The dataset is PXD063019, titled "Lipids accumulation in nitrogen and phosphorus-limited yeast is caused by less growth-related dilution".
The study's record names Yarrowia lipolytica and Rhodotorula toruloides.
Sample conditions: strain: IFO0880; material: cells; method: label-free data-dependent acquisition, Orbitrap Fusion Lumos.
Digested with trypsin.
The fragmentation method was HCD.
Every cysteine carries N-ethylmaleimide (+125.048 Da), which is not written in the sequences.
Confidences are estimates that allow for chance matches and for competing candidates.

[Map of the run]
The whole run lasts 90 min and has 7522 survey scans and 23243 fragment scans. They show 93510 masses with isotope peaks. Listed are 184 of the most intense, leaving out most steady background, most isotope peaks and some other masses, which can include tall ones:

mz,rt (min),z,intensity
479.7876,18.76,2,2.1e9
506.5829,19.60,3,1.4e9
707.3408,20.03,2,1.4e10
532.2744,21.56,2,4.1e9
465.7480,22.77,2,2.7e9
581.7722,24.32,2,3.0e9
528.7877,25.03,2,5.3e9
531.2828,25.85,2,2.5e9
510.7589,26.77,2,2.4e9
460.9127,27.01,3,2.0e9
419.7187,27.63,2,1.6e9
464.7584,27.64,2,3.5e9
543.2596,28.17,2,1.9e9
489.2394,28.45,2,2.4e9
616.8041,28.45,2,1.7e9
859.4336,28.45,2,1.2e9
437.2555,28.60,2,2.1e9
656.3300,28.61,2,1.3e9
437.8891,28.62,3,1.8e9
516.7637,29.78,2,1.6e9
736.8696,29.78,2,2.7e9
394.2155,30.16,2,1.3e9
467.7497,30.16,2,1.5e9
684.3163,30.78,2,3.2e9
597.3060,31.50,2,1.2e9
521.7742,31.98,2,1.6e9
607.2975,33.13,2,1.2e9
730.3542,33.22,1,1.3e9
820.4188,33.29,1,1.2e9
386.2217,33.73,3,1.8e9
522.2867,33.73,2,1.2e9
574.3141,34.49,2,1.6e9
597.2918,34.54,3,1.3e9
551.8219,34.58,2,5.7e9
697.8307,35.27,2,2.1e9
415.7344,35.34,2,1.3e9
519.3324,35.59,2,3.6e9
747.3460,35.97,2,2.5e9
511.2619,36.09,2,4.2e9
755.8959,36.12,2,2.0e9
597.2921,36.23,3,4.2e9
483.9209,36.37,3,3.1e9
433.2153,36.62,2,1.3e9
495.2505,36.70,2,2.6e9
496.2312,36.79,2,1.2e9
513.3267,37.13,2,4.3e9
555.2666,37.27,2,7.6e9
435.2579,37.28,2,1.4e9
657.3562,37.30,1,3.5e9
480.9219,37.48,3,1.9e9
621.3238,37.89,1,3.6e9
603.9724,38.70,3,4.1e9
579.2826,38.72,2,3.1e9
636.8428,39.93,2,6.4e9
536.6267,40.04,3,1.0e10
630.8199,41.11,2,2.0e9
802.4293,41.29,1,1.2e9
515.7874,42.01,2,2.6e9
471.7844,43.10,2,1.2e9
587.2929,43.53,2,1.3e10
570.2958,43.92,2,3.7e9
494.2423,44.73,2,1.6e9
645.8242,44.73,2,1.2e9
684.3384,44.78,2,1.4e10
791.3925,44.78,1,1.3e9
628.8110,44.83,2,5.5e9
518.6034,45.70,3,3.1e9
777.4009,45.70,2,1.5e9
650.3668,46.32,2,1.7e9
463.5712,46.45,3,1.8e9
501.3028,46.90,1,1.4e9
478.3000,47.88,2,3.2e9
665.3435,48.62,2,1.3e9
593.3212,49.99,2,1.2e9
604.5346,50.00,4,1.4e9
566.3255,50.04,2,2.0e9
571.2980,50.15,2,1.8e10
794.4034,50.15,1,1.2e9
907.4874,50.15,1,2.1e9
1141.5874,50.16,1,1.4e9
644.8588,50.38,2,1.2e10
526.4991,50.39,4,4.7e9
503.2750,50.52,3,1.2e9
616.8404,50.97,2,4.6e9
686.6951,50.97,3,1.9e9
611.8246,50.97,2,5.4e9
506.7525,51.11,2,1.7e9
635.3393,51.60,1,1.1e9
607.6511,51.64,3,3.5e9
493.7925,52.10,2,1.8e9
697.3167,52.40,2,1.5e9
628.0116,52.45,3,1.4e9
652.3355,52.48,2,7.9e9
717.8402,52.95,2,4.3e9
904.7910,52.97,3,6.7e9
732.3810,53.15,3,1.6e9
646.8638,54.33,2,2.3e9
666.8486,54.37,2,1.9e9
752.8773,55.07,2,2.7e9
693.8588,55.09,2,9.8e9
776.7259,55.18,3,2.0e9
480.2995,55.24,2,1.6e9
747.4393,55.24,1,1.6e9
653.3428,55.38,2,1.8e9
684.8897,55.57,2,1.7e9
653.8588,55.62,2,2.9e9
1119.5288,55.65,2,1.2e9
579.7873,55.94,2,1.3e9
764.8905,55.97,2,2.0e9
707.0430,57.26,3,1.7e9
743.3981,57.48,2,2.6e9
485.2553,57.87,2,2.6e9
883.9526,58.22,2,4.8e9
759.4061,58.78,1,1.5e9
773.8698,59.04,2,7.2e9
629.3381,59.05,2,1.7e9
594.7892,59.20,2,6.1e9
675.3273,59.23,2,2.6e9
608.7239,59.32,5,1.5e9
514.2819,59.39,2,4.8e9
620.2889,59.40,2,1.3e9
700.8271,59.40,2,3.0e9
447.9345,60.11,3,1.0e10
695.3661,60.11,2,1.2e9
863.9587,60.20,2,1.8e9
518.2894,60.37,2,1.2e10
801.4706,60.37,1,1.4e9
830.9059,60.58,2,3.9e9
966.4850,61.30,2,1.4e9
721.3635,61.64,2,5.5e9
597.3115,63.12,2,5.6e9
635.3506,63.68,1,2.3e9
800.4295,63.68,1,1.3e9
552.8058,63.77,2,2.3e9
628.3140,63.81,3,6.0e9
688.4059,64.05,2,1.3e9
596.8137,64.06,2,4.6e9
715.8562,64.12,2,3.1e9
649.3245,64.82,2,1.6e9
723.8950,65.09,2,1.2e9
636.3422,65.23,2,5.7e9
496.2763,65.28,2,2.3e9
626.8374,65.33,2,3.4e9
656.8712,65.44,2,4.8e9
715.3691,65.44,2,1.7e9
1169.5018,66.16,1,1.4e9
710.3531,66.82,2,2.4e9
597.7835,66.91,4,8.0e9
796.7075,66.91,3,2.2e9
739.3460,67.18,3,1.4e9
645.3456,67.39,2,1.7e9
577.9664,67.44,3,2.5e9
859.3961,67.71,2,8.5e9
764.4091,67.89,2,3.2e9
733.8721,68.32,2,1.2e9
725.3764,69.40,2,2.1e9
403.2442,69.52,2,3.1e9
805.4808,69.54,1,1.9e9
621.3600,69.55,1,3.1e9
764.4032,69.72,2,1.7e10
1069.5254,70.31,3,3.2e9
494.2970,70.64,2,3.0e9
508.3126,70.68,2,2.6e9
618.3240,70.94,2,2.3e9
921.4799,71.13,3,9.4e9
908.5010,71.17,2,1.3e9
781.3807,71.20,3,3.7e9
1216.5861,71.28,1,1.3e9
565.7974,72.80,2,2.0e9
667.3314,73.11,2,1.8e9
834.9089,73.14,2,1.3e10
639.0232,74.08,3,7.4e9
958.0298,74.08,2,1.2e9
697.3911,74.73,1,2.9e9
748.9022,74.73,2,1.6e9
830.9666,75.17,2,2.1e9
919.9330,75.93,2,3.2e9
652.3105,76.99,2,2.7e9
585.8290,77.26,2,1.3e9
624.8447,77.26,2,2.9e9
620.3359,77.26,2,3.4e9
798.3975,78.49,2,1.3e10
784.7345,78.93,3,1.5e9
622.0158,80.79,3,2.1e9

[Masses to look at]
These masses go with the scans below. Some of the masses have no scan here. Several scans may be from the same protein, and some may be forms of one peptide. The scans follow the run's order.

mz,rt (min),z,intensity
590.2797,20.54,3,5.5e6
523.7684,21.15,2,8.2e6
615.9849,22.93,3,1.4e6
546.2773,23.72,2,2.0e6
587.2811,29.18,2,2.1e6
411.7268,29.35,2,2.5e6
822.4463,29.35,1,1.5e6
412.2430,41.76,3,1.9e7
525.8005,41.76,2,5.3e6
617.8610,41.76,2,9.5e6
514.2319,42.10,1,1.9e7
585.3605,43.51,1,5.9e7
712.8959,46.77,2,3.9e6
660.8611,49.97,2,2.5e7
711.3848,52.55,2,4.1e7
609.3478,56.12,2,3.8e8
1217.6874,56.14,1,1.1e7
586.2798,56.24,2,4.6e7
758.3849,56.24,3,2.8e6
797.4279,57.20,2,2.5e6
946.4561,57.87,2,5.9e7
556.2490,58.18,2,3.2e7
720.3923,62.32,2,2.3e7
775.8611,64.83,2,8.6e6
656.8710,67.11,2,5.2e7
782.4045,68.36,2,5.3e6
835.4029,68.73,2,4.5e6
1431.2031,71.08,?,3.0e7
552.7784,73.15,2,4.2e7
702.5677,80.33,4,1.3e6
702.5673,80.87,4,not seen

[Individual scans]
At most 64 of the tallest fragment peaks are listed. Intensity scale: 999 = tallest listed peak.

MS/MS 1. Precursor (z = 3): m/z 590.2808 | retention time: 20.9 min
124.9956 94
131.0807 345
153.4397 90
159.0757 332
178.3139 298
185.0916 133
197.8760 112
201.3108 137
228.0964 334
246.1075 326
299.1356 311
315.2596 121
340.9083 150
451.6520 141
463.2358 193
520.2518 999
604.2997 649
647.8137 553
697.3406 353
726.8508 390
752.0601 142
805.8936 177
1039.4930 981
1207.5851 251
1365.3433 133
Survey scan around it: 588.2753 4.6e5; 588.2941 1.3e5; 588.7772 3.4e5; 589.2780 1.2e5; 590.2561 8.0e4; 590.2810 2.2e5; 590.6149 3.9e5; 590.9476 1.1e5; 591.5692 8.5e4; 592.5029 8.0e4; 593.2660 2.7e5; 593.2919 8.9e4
Sequences that fit:
1. SASASASPAPSSAPHGMQK | 90%
From: Uncharacterized protein (FGENESH: predicted gene_11.81, A0A0K3CJ81)
Identified fragments: y4 = 463.24 | y6 +PH = 697.34 | y10 = 1039.49 | y10^2 = 520.25 | y12 +PA = 1207.59 | y12^2 = 604.30 | y13^2 +S = 647.81 | y15^2 +SA = 726.85 | y17^2 +SA = 805.89 | b2 +SA = 159.08 | b3 +S = 246.11 | b3-H2O = 228.10 | b4-H2O = 299.14 | a2 = 131.08 | internal-SP = 185.09

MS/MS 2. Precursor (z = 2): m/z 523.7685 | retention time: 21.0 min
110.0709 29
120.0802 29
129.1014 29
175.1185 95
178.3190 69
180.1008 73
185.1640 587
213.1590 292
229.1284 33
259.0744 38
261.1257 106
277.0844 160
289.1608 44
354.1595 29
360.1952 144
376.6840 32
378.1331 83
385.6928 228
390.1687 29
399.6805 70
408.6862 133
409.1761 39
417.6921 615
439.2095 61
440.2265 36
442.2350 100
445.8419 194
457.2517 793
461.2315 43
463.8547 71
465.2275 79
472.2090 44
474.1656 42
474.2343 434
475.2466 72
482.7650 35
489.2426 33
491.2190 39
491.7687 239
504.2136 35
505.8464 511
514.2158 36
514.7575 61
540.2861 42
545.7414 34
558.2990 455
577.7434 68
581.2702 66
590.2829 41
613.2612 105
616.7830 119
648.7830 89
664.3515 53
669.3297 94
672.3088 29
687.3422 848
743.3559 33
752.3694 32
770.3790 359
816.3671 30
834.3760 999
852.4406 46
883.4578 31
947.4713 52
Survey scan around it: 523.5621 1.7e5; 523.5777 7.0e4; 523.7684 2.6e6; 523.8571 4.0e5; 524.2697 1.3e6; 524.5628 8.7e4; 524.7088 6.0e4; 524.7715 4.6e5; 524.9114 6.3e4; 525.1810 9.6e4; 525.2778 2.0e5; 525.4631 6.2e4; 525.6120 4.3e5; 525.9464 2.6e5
Sequences that fit:
1. VLM[+15.9949]ETPANR | 99%
From: Cytosol aminopeptidase family, catalytic domain-domain containing protein (AAT19DRAFT_12096, A0A2T0AFA6)
Identified fragments: y1 +R = 175.12 | y2 +N = 289.16 | y4 +PA = 457.25 | y4^2 = 229.13 | y5 +T = 558.30 | y7 +M[+15.9949]E = 834.38 | y7^2 = 417.69 | y8 +L = 947.47 | y8^2 = 474.23 | b2 +VL = 213.16 | b3 +M[+15.9949] = 360.20 | b4 +E = 489.24 | b5 +T = 590.28 | b6 +P = 687.34 | y4-NH3 = 440.23 | y5-H2O = 540.29 | y7-CH4SO = 770.38 | y7-H2O = 816.37 | y7-CH4SO^2 = 385.69 | y7-H2O^2 = 408.69 | y7-NH3^2 = 409.18 | y8-CH4SO = 883.46 | y8-CH4SO^2 = 442.24 | y8-H2O^2 = 465.23 | b6-H2O = 669.33 | a2 = 185.16 | prec-CH4SO^2 = 491.77 | prec-H2O^2 = 514.76 | internal-M[+15.9949]E-H2O = 259.07 | internal-LM[+15.9949] = 261.13 | internal-M[+15.9949]E = 277.08 | internal-M[+15.9949]ET = 378.13 | internal-LM[+15.9949]E = 390.17 | internal-LM[+15.9949]ET = 491.22

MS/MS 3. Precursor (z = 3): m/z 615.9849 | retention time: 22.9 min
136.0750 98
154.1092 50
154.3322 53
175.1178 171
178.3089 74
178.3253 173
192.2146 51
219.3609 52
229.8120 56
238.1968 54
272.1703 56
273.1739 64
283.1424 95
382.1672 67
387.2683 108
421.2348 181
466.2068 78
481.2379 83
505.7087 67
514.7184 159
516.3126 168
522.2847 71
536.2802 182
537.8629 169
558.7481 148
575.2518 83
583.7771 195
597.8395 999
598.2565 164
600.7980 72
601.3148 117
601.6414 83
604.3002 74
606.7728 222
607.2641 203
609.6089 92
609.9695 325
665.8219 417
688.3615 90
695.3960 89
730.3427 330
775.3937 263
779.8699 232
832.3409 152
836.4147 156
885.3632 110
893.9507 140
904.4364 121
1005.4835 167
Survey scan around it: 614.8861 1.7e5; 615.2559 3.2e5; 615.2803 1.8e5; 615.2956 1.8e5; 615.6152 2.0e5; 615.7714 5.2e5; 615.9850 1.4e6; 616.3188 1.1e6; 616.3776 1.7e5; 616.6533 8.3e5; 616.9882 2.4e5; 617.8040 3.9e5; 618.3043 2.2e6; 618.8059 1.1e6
Sequences that fit:
1. RRVTAQETESGDEVIR | 99%
From: J domain-containing protein (AAT19DRAFT_15526, A0A2T0A7I9)
Identified fragments: y1 +R = 175.12 | y3 +VI = 387.27 | y4 +E = 516.31 | y6 +GD = 688.36 | y7 +S = 775.39 | y8 +E = 904.44 | y9 +T = 1005.48 | b7^2 = 421.23 | b9^2 +TE = 536.28 | b12^2 +SGD = 665.82 | b13^2 +E = 730.34 | b14^2 +V = 779.87 | b15^2 +I = 836.41 | b6-NH3 = 695.40

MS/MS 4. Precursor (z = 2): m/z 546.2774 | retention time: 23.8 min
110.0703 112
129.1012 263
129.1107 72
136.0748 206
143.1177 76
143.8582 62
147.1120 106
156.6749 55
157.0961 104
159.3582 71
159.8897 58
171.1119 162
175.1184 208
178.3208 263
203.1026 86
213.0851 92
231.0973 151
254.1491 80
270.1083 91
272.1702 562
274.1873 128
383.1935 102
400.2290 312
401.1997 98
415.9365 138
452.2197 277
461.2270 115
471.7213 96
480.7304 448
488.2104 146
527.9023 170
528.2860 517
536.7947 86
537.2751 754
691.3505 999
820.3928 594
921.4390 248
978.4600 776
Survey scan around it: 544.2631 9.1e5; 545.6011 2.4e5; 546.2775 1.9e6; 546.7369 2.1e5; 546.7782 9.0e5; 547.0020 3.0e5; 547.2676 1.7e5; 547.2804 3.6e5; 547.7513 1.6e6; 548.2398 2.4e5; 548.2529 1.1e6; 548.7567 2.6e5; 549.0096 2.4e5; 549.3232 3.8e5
Sequences that fit:
1. LGTQ[+0.9840]YQQPR | 99%
From: Coatomer subunit alpha (RHTO0S_13e04566g, A0A061BGH0)
Identified fragments: y1 +R = 175.12 | y2 +P = 272.17 | y3 +Q = 400.23 | y4 +Q = 528.29 | y5 +Y = 691.35 | y7 +TQ[+0.9840] = 921.44 | y7^2 = 461.23 | y8 +G = 978.46 | b2 +LG = 171.11 | b4 +TQ[+0.9840] = 401.20 | y7-H2O^2 = 452.22 | y8-H2O^2 = 480.73 | b3-H2O = 254.15 | b4-H2O = 383.19 | a2 = 143.12 | prec-H2O^2 = 537.28 | internal-TQ[+0.9840]-CO = 203.10 | internal-TQ[+0.9840]-H2O = 213.09 | internal-TQ[+0.9840] = 231.10 | Y immonium = 136.07

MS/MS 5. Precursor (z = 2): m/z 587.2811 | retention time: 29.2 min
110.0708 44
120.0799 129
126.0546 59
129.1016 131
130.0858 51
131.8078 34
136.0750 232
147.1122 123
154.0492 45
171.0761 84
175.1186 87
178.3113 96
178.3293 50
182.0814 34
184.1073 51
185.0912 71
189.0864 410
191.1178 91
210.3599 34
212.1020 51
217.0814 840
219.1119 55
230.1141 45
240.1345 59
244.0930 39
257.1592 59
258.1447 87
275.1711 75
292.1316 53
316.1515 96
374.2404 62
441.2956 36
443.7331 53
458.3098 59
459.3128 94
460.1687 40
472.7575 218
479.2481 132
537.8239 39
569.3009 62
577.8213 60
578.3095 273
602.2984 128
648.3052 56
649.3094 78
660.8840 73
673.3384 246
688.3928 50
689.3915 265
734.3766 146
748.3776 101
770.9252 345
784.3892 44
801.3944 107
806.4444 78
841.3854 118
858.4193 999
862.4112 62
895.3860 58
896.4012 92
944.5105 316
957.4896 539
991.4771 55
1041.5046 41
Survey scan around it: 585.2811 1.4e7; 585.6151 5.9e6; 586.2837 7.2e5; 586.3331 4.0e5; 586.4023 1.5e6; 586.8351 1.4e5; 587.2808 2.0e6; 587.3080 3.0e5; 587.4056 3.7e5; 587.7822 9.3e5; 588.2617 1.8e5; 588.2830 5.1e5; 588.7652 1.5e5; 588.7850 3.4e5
Sequences that fit:
1. SEVGQACVQK | 99%
From: BY PROTMAP: gi|472586741|gb|EMS24260.1| zinc finger, C2H5-type domain containing protein [Rhodosporidium toruloides NP11] gi|647398155|emb|CDR41782.1| RHTO0S06e06194g1_1 [Rhodosporidium toruloides] (FGENESH: predicted gene_3.430, A0A0K3CB52)
Identified fragments: y1 +K = 147.11 | y2 +Q = 275.17 | y3 +V = 374.24 | y4 +C = 602.30 | y5 +A = 673.34 | y6 +Q = 801.39 | y7 +G = 858.42 | y8 +V = 957.49 | y8^2 = 479.25 | b2 +SE = 217.08 | b3 +V = 316.15 | y1-H2O = 129.10 | y1-NH3 = 130.09 | y2-H2O = 257.16 | y2-NH3 = 258.14 | y7-NH3 = 841.39 | a2 = 189.09

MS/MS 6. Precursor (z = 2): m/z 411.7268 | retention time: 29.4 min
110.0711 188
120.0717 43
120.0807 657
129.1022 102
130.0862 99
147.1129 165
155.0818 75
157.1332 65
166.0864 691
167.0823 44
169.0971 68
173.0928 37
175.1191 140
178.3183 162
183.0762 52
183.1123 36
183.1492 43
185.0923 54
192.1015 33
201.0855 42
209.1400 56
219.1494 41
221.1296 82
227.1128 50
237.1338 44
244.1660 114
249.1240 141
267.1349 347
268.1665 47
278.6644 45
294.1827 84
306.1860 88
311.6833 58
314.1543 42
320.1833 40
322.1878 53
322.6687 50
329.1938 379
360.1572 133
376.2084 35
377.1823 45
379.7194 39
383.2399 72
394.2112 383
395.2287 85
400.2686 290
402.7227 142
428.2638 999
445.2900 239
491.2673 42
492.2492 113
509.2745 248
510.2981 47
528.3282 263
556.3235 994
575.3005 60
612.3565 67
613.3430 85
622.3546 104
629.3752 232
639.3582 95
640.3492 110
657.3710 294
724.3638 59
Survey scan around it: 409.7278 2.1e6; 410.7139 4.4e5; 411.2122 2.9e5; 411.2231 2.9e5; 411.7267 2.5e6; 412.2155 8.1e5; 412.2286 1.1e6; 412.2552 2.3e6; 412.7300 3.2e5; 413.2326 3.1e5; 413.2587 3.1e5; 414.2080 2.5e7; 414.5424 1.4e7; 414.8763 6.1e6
Sequences that fit:
1. RTAVQTF | 85%
2. something unlisted | 15%
From: Coatomer subunit alpha (RHTO0S_13e04566g, A0A061BGH0)
Identified fragments: y1 +F = 166.09 | y2 +T = 267.13 | b3 +RTA = 329.19 | b4 +V = 428.26 | b5 +Q = 556.32 | b5^2 = 278.66 | b6 +T = 657.37 | y2-H2O = 249.12 | y3-H2O = 377.18 | b6-H2O = 639.36 | b6-NH3 = 640.35 | b6-H2O^2 = 320.18 | a4 = 400.27 | a5 = 528.33 | a6 = 629.38 | prec-H2O^2 = 402.72 | internal-TA-H2O = 155.08 | internal-TA = 173.09 | F immonium = 120.08

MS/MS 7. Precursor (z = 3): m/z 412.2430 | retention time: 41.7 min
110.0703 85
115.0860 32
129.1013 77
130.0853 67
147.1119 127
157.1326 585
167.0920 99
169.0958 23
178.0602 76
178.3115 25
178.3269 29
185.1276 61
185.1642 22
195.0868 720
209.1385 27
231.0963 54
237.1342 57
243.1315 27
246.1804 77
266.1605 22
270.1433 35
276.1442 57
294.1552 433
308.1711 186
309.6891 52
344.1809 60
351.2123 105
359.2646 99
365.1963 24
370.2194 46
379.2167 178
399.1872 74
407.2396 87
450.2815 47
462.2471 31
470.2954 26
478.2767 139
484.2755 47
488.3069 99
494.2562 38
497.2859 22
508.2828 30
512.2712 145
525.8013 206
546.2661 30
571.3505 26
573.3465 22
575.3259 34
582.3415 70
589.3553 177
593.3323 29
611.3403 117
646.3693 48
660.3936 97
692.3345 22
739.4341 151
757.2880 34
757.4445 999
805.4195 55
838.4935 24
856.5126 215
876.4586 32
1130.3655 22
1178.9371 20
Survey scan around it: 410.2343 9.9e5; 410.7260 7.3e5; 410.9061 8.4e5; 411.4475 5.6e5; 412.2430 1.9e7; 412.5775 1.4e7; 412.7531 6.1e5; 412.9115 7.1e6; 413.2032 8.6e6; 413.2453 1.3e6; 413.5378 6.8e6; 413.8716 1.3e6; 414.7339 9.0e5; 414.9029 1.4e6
Sequences that fit:
1. AIGHVPATELVK | 99%
From: Thioredoxin reductase (AAT19DRAFT_9688, A0A2T0A2V4)
Identified fragments: y1 +K = 147.11 | y2 +V = 246.18 | y3 +L = 359.26 | y4 +E = 488.31 | y5 +T = 589.36 | y6 +A = 660.39 | y7 +P = 757.44 | y8 +V = 856.51 | y9^2 +H = 497.29 | y10^2 +G = 525.80 | y11^2 +I = 582.34 | b2 +AI = 185.13 | b5 +GHV = 478.28 | b6 +P = 575.33 | b7 +A = 646.37 | b9 +TE = 876.46 | y1-H2O = 129.10 | y1-NH3 = 130.09 | y4-H2O = 470.30 | y5-H2O = 571.35 | y7-H2O = 739.43 | y7-H2O^2 = 370.22 | y8-H2O = 838.49 | a2 = 157.13 | a5 = 450.28 | internal-GH-CO = 167.09 | internal-PA = 169.10 | internal-GH = 195.09 | internal-HV-CO = 209.14 | internal-TE = 231.10 | internal-HV = 237.13 | internal-EL = 243.13 | internal-PAT = 270.14 | internal-GHV = 294.16 | internal-IGH = 308.17 | internal-TEL = 344.18 | internal-PATE = 399.19 | internal-IGHV = 407.24 | internal-PATEL = 512.27 | internal-PATELV = 611.34 | H immonium = 110.07

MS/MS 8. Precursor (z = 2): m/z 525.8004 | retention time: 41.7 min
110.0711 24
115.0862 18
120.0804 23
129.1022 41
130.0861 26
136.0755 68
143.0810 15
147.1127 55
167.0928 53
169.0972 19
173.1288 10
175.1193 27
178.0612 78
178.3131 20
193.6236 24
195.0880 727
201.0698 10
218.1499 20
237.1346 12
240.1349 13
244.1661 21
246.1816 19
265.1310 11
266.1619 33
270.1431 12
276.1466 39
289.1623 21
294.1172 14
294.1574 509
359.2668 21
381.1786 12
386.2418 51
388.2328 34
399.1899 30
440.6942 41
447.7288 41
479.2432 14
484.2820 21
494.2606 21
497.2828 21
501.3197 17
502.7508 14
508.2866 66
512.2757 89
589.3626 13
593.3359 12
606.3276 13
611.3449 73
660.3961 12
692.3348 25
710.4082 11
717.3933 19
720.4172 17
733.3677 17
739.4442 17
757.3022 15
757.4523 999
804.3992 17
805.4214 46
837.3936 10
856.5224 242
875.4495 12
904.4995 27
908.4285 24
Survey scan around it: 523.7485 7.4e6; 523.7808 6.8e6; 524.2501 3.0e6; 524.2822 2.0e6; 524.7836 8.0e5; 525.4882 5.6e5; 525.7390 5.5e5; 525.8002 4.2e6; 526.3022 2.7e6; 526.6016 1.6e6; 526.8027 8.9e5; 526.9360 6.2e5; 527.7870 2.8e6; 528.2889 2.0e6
Compared with scan 7, the neutral mass is about 184.12 Da lighter. The two peak together, so the shorter may have broken off the longer in the ion source. The peaks in common include that scan's y1, y2, y3, y5, y6, y7, y8 and y9^2. Shifted by that mass: scan 7's b5 to 294.16 (b3 here), b9 to 692.33 (b7 here).
Sequences that fit:
1. GHVPATELVK | 99%
From: Thioredoxin reductase (AAT19DRAFT_9688, A0A2T0A2V4)
Identified fragments: y1 +K = 147.11 | y2 +V = 246.18 | y3 +L = 359.27 | y5 +TE = 589.36 | y6 +A = 660.40 | y7 +P = 757.45 | y8 +V = 856.52 | y9^2 +H = 497.28 | b2 +GH = 195.09 | b3 +V = 294.16 | b7 = 692.33 | b8 +L = 805.42 | b9 +V = 904.50 | y1-H2O = 129.10 | y1-NH3 = 130.09 | y7-H2O = 739.44 | b3-H2O = 276.15 | a2 = 167.09 | a3 = 266.16 | internal-PA = 169.10 | internal-HV = 237.13 | internal-PATE = 399.19 | internal-PATEL = 512.28 | internal-PATELV = 611.34 | H immonium = 110.07

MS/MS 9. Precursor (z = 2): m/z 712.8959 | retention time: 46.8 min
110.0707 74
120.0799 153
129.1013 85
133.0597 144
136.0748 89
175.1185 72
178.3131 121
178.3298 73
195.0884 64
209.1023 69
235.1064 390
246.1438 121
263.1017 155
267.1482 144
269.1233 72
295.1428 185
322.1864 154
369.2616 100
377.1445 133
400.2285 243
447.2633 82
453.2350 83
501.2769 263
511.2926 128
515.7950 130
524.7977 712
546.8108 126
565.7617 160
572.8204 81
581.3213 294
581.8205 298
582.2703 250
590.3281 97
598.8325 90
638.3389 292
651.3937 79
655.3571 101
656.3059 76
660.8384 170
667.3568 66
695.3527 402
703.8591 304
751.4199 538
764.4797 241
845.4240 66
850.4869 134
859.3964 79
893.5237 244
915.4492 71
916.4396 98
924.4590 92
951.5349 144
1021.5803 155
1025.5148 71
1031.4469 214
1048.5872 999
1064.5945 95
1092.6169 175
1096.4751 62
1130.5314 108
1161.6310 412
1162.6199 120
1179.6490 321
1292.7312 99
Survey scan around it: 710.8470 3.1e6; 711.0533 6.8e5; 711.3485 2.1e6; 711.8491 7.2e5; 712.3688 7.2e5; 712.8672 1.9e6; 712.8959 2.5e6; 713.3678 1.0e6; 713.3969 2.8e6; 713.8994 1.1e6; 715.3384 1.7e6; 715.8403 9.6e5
Sequences that fit: none found

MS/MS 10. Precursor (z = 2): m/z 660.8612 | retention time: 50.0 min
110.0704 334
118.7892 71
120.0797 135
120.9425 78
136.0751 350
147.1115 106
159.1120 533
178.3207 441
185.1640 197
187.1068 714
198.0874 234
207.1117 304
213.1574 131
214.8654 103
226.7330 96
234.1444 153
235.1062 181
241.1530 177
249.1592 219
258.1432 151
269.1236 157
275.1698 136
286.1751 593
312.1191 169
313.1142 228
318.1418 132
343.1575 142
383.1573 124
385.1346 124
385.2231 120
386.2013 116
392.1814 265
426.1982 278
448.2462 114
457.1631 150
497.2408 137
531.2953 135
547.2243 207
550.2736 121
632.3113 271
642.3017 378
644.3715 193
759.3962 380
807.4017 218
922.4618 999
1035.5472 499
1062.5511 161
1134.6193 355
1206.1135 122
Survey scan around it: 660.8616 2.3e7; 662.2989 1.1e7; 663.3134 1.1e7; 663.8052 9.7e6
Sequences that fit:
1. SVVLYDIQQQK | 99%
From: Coatomer subunit alpha (RHTO0S_13e04566g, A0A061BGH0)
Identified fragments: y1 +K = 147.11 | y2 +Q = 275.17 | y4 +QQ = 531.30 | y5 +I = 644.37 | y6 +D = 759.40 | y7 +Y = 922.46 | y8 +L = 1035.55 | y9 +V = 1134.62 | b2 +SV = 187.11 | b3 +V = 286.18 | y2-NH3 = 258.14 | y3-NH3 = 386.20 | a2 = 159.11 | internal-VL-CO = 185.16 | internal-VL = 213.16 | internal-LYD = 392.18 | Y immonium = 136.08

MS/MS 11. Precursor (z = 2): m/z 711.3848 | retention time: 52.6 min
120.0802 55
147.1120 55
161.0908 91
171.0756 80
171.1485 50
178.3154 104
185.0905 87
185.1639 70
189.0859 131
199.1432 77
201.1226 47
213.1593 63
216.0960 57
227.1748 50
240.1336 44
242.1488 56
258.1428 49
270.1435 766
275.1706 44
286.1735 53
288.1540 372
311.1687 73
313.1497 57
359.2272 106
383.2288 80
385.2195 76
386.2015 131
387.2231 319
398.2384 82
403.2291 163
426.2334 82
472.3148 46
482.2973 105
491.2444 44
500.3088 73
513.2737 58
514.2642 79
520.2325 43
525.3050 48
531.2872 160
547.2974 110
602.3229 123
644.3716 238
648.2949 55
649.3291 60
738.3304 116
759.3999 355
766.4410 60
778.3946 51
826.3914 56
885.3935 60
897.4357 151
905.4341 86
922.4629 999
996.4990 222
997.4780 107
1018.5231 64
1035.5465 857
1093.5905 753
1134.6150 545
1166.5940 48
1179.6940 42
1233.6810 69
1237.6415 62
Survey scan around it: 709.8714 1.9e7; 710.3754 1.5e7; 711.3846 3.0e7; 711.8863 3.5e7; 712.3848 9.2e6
Against scan 10, this peptide measures about 101.05 Da heavier. Shared peaks include that scan's y1, y2, y4, y5, y6, y7, y8 and y9. Moved by the same mass: that scan's b2 to 288.15 (b3 here), b3 to 387.22 (b4 here).
Sequences that fit:
1. TSVVLYDIQQQK | 99%
From: Coatomer subunit alpha (RHTO0S_13e04566g, A0A061BGH0)
Identified fragments: y1 +K = 147.11 | y2 +Q = 275.17 | y3 +Q = 403.23 | y4 +Q = 531.29 | y5 +I = 644.37 | y6 +D = 759.40 | y7 +Y = 922.46 | y8 +L = 1035.55 | y9 +V = 1134.62 | y10 +V = 1233.68 | b2 +TS = 189.09 | b3 +V = 288.15 | b4 +V = 387.22 | b5 +L = 500.31 | b7 +YD = 778.39 | y2-NH3 = 258.14 | y3-H2O = 385.22 | y3-NH3 = 386.20 | y4-H2O = 513.27 | y4-NH3 = 514.26 | y7-NH3 = 905.43 | y8-NH3 = 1018.52 | b2-H2O = 171.08 | b3-H2O = 270.14 | b5-H2O = 482.30 | a2 = 161.09 | a4 = 359.23 | a5 = 472.31 | internal-VV-CO = 171.15 | internal-VL-CO = 185.16 | internal-VV = 199.14 | internal-VL = 213.16 | internal-IQ = 242.15 | internal-SVV = 286.17

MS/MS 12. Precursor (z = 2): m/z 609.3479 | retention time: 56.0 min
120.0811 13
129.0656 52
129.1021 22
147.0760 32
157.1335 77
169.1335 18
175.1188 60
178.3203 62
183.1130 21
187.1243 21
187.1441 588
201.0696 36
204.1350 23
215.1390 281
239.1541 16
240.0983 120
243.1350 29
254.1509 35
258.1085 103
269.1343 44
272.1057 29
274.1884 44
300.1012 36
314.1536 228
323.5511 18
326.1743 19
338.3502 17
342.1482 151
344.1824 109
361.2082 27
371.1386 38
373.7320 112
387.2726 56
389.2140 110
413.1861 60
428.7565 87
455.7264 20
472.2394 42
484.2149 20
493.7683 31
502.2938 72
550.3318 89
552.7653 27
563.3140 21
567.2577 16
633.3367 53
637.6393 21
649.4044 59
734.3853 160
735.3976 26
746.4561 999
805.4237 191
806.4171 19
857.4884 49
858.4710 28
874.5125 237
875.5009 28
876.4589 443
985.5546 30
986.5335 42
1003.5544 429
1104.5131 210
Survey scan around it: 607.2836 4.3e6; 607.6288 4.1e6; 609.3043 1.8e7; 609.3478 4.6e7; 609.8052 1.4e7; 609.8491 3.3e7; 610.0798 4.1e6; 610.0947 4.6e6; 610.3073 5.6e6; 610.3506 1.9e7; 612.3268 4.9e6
Sequences that fit:
1. TLEQPVYLVR | 99%
From: Coatomer subunit alpha (RHTO0S_13e04566g, A0A061BGH0)
Identified fragments: y1 +R = 175.12 | y2 +V = 274.19 | y3 +L = 387.27 | y4 +Y = 550.33 | y5 +V = 649.40 | y6 +P = 746.46 | y6^2 = 373.73 | y7 +Q = 874.51 | y8 +E = 1003.55 | b2 +TL = 215.14 | b3 +E = 344.18 | b4 +Q = 472.24 | y7-NH3 = 857.49 | y8-H2O = 985.55 | y8-NH3 = 986.53 | y8-NH3^2 = 493.77 | b3-H2O = 326.17 | a2 = 187.14 | internal-EQ-H2O = 240.10 | internal-LE = 243.14 | internal-EQ = 258.11
Looks chimeric with: ICAATMLGQGK, charge 2, m/z 609.30; its peaks: y2 = 204.14 | b2 = 342.15 | y4 = 389.21 | b3 = 413.19 | y6 = 633.34 | y7 = 734.39 | y8 = 805.42 | y9 = 876.46 | y10 = 1104.51

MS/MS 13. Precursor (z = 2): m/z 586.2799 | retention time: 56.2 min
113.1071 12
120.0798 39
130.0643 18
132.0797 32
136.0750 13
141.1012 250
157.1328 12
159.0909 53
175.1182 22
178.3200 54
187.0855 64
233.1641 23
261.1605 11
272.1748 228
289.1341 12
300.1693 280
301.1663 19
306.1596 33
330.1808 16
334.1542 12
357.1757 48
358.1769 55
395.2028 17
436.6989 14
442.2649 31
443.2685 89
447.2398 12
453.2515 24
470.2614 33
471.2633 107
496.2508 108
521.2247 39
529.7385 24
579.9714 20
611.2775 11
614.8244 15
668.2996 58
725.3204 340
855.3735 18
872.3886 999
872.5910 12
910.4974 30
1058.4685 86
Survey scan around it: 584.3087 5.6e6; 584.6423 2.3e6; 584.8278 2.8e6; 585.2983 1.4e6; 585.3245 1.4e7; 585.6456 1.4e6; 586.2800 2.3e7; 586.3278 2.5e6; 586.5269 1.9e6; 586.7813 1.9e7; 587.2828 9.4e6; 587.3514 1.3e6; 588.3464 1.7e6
Sequences that fit:
1. IWFGGDTGYR | 99%
From: Metallo-beta-lactamase domain-containing protein (FGENESH: predicted gene_9.399, A0A0K3CKH4)
Identified fragments: y1 +R = 175.12 | y3 +GY = 395.20 | y4 +T = 496.25 | y5 +D = 611.28 | y6 +G = 668.30 | y7 +G = 725.32 | y8 +F = 872.39 | y8^2 = 436.70 | y9 +W = 1058.47 | y9^2 = 529.74 | b2 +IW = 300.17 | b3 +F = 447.24 | y9-NH3^2 = 521.22 | a2 = 272.17 | internal-WF-CO = 306.16 | internal-WF = 334.15 | F immonium = 120.08 | Y immonium = 136.08 | W immonium = 159.09

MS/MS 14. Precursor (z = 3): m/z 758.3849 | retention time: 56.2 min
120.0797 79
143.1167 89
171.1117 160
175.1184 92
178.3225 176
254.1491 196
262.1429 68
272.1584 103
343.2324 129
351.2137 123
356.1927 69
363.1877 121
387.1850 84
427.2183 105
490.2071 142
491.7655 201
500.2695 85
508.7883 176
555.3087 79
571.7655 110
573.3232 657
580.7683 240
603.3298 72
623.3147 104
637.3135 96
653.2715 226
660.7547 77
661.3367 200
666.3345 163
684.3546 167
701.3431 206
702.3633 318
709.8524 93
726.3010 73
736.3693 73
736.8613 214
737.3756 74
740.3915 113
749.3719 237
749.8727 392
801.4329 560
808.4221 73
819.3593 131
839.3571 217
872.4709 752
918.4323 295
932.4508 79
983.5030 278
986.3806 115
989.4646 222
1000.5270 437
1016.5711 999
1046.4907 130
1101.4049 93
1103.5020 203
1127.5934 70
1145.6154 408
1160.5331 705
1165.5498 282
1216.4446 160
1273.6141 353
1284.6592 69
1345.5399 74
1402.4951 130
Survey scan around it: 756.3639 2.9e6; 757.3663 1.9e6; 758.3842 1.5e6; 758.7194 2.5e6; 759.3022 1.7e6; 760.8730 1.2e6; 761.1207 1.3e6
Sequences that fit:
1. TSFSSHTAVAGGGLQAVEPLTDK | 99%
From: Potassium transport protein (AAT19DRAFT_12367, A0A2T0AG09)
Identified fragments: y2 +DK = 262.14 | y3 +T = 363.19 | y5 +PL = 573.32 | y6 +E = 702.36 | y7 +V = 801.43 | y8 +A = 872.47 | y9 +Q = 1000.53 | y13 = 1284.66 | b8 = 819.36 | b9 +V = 918.43 | b10 +A = 989.46 | b11 +G = 1046.49 | b12 +G = 1103.50 | b13 +G = 1160.53 | b13^2 = 580.77 | b14 +L = 1273.61 | b14^2 = 637.31 | b15^2 +Q = 701.34 | b16^2 +A = 736.86 | y5-H2O = 555.31 | y6-H2O = 684.35 | y9-NH3 = 983.50 | y9-H2O^2 = 491.77 | b13-H2O^2 = 571.77 | internal-AV-CO = 143.12 | internal-AV = 171.11 | internal-TAV-H2O = 254.15 | internal-TAV = 272.16 | internal-GGLQ = 356.19 | internal-PLTD = 427.22 | F immonium = 120.08

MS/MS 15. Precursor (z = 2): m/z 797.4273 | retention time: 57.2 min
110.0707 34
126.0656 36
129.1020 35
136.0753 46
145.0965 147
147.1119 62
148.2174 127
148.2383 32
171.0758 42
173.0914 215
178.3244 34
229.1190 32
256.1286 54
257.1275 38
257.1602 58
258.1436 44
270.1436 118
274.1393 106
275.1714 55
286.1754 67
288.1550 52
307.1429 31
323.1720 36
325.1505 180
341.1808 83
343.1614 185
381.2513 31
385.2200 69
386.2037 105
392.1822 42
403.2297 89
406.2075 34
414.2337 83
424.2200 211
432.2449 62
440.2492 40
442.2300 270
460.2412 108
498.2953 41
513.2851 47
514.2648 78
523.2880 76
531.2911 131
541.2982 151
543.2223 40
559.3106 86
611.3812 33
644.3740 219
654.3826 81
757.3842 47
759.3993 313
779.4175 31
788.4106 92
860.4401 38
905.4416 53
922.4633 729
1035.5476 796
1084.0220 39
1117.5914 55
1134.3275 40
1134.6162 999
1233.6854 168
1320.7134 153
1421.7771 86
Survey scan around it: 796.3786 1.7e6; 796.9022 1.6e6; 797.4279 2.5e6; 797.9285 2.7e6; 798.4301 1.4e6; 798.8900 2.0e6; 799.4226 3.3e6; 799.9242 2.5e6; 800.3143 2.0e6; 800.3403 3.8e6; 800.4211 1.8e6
Against scan 11, the neutral mass is about 172.08 Da heavier. Shared peaks include scan 11's y3, y4, y5, y6, y7, y8, y9 and y10. Shifted by that mass: that scan's b3 to 460.24 (b5 here), b4 to 559.31 (b6 here).
Sequences that fit:
1. TATSVVLYDIQQQK | 99%
From: Coatomer subunit alpha (RHTO0S_13e04566g, A0A061BGH0)
Identified fragments: y1 +K = 147.11 | y2 +Q = 275.17 | y3 +Q = 403.23 | y4 +Q = 531.29 | y5 +I = 644.37 | y6 +D = 759.40 | y7 +Y = 922.46 | y8 +L = 1035.55 | y9 +V = 1134.62 | y10 +V = 1233.69 | y11 +S = 1320.71 | y12 +T = 1421.78 | b2 +TA = 173.09 | b3 +T = 274.14 | b5 +SV = 460.24 | b6 +V = 559.31 | y1-H2O = 129.10 | y2-H2O = 257.16 | y2-NH3 = 258.14 | y3-H2O = 385.22 | y3-NH3 = 386.20 | y4-NH3 = 514.26 | y7-NH3 = 905.44 | y9-NH3 = 1117.59 | b3-H2O = 256.13 | b4-H2O = 343.16 | b5-H2O = 442.23 | b6-H2O = 541.30 | b7-H2O = 654.38 | a2 = 145.10 | a5 = 432.24 | internal-DI = 229.12 | internal-TSV-H2O = 270.14 | internal-SVV = 286.18 | internal-TSV = 288.16 | internal-LYD = 392.18 | Y immonium = 136.08

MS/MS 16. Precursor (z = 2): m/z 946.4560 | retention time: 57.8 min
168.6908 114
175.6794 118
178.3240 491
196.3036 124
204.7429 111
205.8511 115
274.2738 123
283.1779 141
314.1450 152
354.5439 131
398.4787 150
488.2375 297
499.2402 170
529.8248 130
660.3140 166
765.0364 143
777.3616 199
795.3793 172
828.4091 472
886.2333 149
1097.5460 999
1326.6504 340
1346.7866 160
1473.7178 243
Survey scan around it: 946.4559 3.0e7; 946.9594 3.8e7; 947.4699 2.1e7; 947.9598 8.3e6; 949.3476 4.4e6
Sequences that fit:
1. PSFSFGTAPTAPATAPEDK | 90%
From: Uncharacterized protein (FGENESH: predicted gene_5.228, A0A0K3CE23)
Identified fragments: y4 = 488.24 | y6 +TA = 660.31 | y8 +PA = 828.41 | y11 +PTA = 1097.55 | y14 +GTA = 1326.65 | y15 +F = 1473.72 | b3-H2O = 314.15 | b8-H2O = 777.36

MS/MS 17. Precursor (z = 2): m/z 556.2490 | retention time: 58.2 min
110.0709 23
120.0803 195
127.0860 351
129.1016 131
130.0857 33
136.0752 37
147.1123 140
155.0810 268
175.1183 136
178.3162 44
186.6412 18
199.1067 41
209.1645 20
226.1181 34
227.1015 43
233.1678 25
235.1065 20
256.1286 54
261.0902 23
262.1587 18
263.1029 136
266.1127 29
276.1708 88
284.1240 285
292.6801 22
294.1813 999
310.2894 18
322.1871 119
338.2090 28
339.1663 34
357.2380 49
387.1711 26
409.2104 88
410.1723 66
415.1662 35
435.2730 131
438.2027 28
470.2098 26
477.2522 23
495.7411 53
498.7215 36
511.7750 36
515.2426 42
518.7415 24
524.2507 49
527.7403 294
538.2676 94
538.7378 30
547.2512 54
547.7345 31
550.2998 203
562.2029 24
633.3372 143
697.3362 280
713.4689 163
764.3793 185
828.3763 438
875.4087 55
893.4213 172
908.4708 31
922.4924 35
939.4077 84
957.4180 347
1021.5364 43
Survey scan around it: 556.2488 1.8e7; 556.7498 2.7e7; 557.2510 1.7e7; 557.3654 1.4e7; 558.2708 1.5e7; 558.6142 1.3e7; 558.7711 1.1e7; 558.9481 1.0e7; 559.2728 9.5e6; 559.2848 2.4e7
Sequences that fit:
1. GPEMM[+15.9949]DLFR | 99%
From: Thioredoxin reductase (AAT19DRAFT_9688, A0A2T0A2V4)
Identified fragments: y1 +R = 175.12 | y2 +F = 322.19 | y3 +L = 435.27 | y4 +D = 550.30 | y5 +M[+15.9949] = 697.34 | y6 +M = 828.38 | y7 +E = 957.42 | y8^2 +P = 527.74 | b2 +GP = 155.08 | b3 +E = 284.12 | b4 +M = 415.17 | b5 +M[+15.9949] = 562.20 | y5-CH4SO = 633.34 | y6-CH4SO = 764.38 | y7-CH4SO = 893.42 | y7-H2O = 939.41 | y7-H2O^2 = 470.21 | y8-CH4SO^2 = 495.74 | b3-H2O = 266.11 | a2 = 127.09 | a3 = 256.13 | a4 = 387.17 | prec-CH4SO^2 = 524.25 | prec-NH3^2 = 547.73 | internal-PE-CO = 199.11 | internal-PE = 227.10 | internal-EM = 261.09 | F immonium = 120.08

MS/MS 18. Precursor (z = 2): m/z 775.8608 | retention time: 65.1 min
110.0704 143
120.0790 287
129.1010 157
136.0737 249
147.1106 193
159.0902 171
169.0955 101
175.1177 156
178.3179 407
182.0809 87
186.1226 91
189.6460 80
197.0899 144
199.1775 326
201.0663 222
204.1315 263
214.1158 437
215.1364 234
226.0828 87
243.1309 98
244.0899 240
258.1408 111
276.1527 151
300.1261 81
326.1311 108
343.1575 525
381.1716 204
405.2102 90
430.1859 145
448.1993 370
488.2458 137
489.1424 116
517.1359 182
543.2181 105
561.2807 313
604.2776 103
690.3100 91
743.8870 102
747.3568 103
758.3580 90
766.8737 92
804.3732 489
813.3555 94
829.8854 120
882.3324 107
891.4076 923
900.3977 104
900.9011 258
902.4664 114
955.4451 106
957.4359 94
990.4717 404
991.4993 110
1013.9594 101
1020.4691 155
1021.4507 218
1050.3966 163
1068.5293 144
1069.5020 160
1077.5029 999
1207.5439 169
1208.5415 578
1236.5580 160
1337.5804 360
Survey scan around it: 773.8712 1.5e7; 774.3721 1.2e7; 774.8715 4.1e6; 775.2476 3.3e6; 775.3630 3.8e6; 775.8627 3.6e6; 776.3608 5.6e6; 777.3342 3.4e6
Sequences that fit:
1. VNEMSVSGWLGDEK | 99%
From: Potassium transport protein (AAT19DRAFT_12367, A0A2T0AG09)
Identified fragments: y1 +K = 147.11 | y2 +E = 276.15 | y4 +GD = 448.20 | y5 +L = 561.28 | y6 +W = 747.36 | y7 +G = 804.37 | y8 +S = 891.41 | y9 +V = 990.47 | y10 +S = 1077.50 | y11 +M = 1208.54 | y12 +E = 1337.58 | b2 +VN = 214.12 | b3 +E = 343.16 | y1-H2O = 129.10 | y2-H2O = 258.14 | y4-H2O = 430.19 | b2-NH3 = 197.09 | b3-NH3 = 326.13 | b5-H2O = 543.22 | a2 = 186.12 | internal-NE = 244.09 | W immonium = 159.09

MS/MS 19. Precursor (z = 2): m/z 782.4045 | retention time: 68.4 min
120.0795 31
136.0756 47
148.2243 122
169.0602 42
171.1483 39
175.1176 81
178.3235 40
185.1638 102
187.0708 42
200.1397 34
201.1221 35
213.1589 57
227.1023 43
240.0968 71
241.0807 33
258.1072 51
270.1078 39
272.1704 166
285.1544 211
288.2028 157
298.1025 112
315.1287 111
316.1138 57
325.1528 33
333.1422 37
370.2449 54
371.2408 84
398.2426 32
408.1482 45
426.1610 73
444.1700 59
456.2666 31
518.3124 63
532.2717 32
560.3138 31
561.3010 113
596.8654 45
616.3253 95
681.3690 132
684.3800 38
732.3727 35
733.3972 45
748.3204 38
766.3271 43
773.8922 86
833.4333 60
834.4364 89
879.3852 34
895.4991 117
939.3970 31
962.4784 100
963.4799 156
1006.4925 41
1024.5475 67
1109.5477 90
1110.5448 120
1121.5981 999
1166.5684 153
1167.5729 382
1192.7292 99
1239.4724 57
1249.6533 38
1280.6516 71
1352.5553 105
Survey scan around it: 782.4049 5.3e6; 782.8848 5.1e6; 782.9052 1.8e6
Sequences that fit:
1. LGNLGFETTVEDIR | 99%
From: BY PROTMAP: gi|342320997|gb|EGU12935.1| Rnp24p [Rhodotorula glutinis ATCC 204091] (FGENESH: predicted gene_5.437, A0A0K3CIH6)
Identified fragments: y1 +R = 175.12 | y2 +I = 288.20 | y4 +ED = 532.27 | y7 +TTV = 833.43 | y8 +E = 962.48 | y9 +F = 1109.55 | y10 +G = 1166.57 | b3 +LGN = 285.15 | b4 +L = 398.24 | a4 = 370.24 | prec-NH3^2 = 773.89 | F immonium = 120.08 | y9 isotope = 1110.54

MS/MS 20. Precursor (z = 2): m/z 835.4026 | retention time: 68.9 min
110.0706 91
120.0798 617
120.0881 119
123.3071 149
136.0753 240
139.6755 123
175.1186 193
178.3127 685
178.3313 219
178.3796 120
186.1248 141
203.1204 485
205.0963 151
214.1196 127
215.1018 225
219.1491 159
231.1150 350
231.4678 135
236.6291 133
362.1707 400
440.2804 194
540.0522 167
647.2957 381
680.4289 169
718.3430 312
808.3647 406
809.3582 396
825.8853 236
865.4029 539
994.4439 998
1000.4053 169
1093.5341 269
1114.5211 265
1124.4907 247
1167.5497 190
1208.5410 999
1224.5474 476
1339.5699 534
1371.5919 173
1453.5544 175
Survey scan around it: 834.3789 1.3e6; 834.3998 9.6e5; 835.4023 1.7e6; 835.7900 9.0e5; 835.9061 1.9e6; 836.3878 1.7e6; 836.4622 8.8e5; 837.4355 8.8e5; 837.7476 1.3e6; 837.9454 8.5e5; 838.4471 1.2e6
Sequences that fit: unidentified

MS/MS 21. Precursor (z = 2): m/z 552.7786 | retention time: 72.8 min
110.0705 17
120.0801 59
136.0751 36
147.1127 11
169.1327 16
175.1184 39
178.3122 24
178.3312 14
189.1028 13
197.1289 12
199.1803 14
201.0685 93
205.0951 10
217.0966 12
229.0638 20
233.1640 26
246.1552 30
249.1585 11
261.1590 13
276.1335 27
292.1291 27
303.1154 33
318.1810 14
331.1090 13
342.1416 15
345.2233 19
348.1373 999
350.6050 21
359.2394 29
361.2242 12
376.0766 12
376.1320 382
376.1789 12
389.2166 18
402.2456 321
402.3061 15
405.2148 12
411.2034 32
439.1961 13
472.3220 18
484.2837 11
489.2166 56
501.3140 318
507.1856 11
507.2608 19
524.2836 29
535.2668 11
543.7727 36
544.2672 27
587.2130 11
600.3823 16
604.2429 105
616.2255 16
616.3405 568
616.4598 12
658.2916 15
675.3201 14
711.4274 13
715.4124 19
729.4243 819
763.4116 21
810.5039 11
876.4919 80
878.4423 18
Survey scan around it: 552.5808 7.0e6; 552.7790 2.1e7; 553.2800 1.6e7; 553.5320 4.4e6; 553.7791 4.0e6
Sequences that fit:
1. CFLDVGVAR | 99%
From: Large ribosomal subunit protein uL18 C-terminal eukaryotes domain-containing protein (AAT19DRAFT_13610, A0A2T0AC36)
Identified fragments: y1 +R = 175.12 | y2 +A = 246.16 | y3 +V = 345.22 | y4 +G = 402.25 | y5 +V = 501.31 | y6 +D = 616.34 | y7 +L = 729.42 | y8 +F = 876.49 | b2 +CF = 376.13 | b3 +L = 489.22 | b4 +D = 604.24 | y5-NH3 = 484.28 | a1 = 201.07 | a2 = 348.14 | prec-H2O^2 = 543.77 | prec-NH3^2 = 544.27 | internal-FL-CO = 233.16 | internal-FL = 261.16 | F immonium = 120.08

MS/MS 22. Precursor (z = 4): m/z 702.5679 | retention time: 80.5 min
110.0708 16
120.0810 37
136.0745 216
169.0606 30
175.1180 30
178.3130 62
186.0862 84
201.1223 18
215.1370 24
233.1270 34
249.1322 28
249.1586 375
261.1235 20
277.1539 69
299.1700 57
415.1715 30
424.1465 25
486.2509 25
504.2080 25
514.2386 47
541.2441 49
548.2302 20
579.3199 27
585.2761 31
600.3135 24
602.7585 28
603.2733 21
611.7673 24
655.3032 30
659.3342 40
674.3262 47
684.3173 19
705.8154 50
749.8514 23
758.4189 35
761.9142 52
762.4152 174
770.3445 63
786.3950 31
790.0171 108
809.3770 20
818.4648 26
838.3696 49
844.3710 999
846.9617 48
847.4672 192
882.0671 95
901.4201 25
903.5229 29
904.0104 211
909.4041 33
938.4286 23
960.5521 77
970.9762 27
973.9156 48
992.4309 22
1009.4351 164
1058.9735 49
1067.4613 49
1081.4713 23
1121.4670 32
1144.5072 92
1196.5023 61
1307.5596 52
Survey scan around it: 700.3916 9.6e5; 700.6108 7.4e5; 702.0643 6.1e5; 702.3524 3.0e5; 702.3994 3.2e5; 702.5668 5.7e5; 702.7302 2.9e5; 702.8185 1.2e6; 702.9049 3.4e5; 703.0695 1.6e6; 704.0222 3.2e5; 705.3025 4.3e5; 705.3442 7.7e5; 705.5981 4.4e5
Sequences that fit:
1. YIYGGHVAEFMETLEEEDDERFK | 99%
From: Large ribosomal subunit protein uL18 C-terminal eukaryotes domain-containing protein (AAT19DRAFT_13610, A0A2T0AC36)
Identified fragments: y4 = 579.32 | y6 +DD = 809.38 | y7 +E = 938.43 | y8 +E = 1067.46 | y9 +E = 1196.50 | y10^2 +L = 655.30 | y11^2 +T = 705.82 | y12^2 +E = 770.34 | y14^2 +FM = 909.40 | y15^2 +E = 973.92 | y16^2 +A = 1009.44 | y17^2 +V = 1058.97 | y20^3 +GGH = 790.02 | y21^3 +Y = 844.37 | y22^3 +I = 882.07 | b2 +YI = 277.15 | a2 = 249.16 | internal-TL = 215.14 | internal-YGGH = 415.17 | H immonium = 110.07 | F immonium = 120.08 | Y immonium = 136.07

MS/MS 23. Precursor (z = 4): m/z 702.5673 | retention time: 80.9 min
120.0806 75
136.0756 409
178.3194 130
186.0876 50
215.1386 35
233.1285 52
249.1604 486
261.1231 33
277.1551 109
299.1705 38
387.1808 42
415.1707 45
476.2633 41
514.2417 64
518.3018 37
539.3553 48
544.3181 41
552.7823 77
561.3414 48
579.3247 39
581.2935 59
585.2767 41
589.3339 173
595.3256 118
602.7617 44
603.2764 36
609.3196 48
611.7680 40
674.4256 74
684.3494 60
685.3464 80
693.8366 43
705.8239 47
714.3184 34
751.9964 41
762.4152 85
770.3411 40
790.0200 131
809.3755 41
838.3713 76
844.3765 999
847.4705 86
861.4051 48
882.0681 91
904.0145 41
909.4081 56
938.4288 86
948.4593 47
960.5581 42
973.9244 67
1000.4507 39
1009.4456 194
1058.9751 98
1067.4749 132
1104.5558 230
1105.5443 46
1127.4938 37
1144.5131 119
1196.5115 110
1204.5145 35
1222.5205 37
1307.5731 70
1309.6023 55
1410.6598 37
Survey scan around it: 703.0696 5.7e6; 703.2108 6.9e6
Same precursor as scan 22 and at about the same time. Shared peaks include that scan's y12^2, y14^2, y15^2, y16^2, y17^2, y20^3, y21^3 and y22^3.
Sequences that fit:
1. YIYGGHVAEFMETLEEEDDERFK | 99%
From: Large ribosomal subunit protein uL18 C-terminal eukaryotes domain-containing protein (AAT19DRAFT_13610, A0A2T0AC36)
Identified fragments: y4 = 579.32 | y6 +DD = 809.38 | y7 +E = 938.43 | y8 +E = 1067.47 | y9 +E = 1196.51 | y10 +L = 1309.60 | y11 +T = 1410.66 | y11^2 = 705.82 | y12^2 +E = 770.34 | y14^2 +FM = 909.41 | y15^2 +E = 973.92 | y16^2 +A = 1009.45 | y17^2 +V = 1058.98 | y18^2 +H = 1127.49 | y18^3 = 752.00 | y20^3 +GG = 790.02 | y21^3 +Y = 844.38 | y22^3 +I = 882.07 | b2 +YI = 277.16 | y16-H2O^2 = 1000.45 | a2 = 249.16 | internal-TL = 215.14 | internal-YGGH = 415.17 | F immonium = 120.08 | Y immonium = 136.08

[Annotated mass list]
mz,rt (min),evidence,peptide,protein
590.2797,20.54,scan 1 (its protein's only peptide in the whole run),SASASASPAPSSAPHGMQK,Uncharacterized protein (A0A0K3CJ81) (rests on one peptide)
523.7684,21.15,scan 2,VLM[+15.9949]ETPANR,"Cytosol aminopeptidase family, catalytic domain-domain containing protein (A0A2T0AFA6)"
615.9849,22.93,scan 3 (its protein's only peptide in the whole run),RRVTAQETESGDEVIR,J domain-containing protein (A0A2T0A7I9) (rests on one peptide)
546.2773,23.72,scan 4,LGTQ[+0.9840]YQQPR,Coatomer subunit alpha (A0A061BGH0)
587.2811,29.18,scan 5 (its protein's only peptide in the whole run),SEVGQACVQK,"BY PROTMAP: gi|472586741|gb|EMS24260.1| zinc finger, C2H5-type domain containing protein [Rhodosporidium toruloides NP11] gi|647398155|emb|CDR41782.1| RHTO0S06e06194g1_1 [Rhodosporidium toruloides] (A0A0K3CB52) (rests on one peptide)"
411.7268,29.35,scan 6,RTAVQTF,Coatomer subunit alpha (A0A061BGH0)
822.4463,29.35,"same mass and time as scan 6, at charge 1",RTAVQTF,Coatomer subunit alpha (A0A061BGH0)
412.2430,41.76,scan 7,AIGHVPATELVK,Thioredoxin reductase (A0A2T0A2V4)
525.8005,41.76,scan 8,GHVPATELVK,Thioredoxin reductase (A0A2T0A2V4)
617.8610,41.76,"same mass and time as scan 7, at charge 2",AIGHVPATELVK,Thioredoxin reductase (A0A2T0A2V4)
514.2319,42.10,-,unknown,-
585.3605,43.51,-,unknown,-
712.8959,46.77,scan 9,unknown,-
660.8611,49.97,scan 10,SVVLYDIQQQK,Coatomer subunit alpha (A0A061BGH0)
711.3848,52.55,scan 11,TSVVLYDIQQQK,Coatomer subunit alpha (A0A061BGH0)
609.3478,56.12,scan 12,TLEQPVYLVR,Coatomer subunit alpha (A0A061BGH0)
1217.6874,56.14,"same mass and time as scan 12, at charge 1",TLEQPVYLVR,Coatomer subunit alpha (A0A061BGH0)
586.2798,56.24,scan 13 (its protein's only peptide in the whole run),IWFGGDTGYR,Metallo-beta-lactamase domain-containing protein (A0A0K3CKH4) (rests on one peptide)
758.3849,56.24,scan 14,TSFSSHTAVAGGGLQAVEPLTDK,Potassium transport protein (A0A2T0AG09)
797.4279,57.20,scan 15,TATSVVLYDIQQQK,Coatomer subunit alpha (A0A061BGH0)
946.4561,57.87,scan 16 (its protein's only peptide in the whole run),PSFSFGTAPTAPATAPEDK,Uncharacterized protein (A0A0K3CE23) (rests on one peptide)
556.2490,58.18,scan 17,GPEMM[+15.9949]DLFR,Thioredoxin reductase (A0A2T0A2V4)
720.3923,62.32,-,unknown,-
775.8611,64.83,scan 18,VNEMSVSGWLGDEK,Potassium transport protein (A0A2T0AG09)
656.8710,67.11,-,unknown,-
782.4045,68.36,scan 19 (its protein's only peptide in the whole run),LGNLGFETTVEDIR,BY PROTMAP: gi|342320997|gb|EGU12935.1| Rnp24p [Rhodotorula glutinis ATCC 204091] (A0A0K3CIH6) (rests on one peptide)
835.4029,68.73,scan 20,unknown,-
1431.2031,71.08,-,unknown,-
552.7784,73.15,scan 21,CFLDVGVAR,Large ribosomal subunit protein uL18 C-terminal eukaryotes domain-containing protein (A0A2T0AC36)
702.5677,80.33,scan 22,YIYGGHVAEFMETLEEEDDERFK,Large ribosomal subunit protein uL18 C-terminal eukaryotes domain-containing protein (A0A2T0AC36)
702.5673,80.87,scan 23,YIYGGHVAEFMETLEEEDDERFK,Large ribosomal subunit protein uL18 C-terminal eukaryotes domain-containing protein (A0A2T0AC36)

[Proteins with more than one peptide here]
- Scans 4, 6, 10, 11, 12 and 15: 6 peptides of Coatomer subunit alpha (RHTO0S_13e04566g, A0A061BGH0). These scans cover residues 287-293, 366-374, 477-490 and 572-581 of its 1241 residues.
- Scans 7, 8 and 17: 3 peptides of Thioredoxin reductase (AAT19DRAFT_9688, A0A2T0A2V4). These scans cover residues 149-157 and 332-343 of its 407 residues.
- Scans 14 and 18: 2 peptides of Potassium transport protein (AAT19DRAFT_12367, A0A2T0AG09). These scans cover residues 236-249 and 945-967 of its 1014 residues.
- Scans 21, 22 and 23: 2 peptides of Large ribosomal subunit protein uL18 C-terminal eukaryotes domain-containing protein (AAT19DRAFT_13610, A0A2T0AC36). These scans cover residues 164-172 and 218-240 of its 317 residues.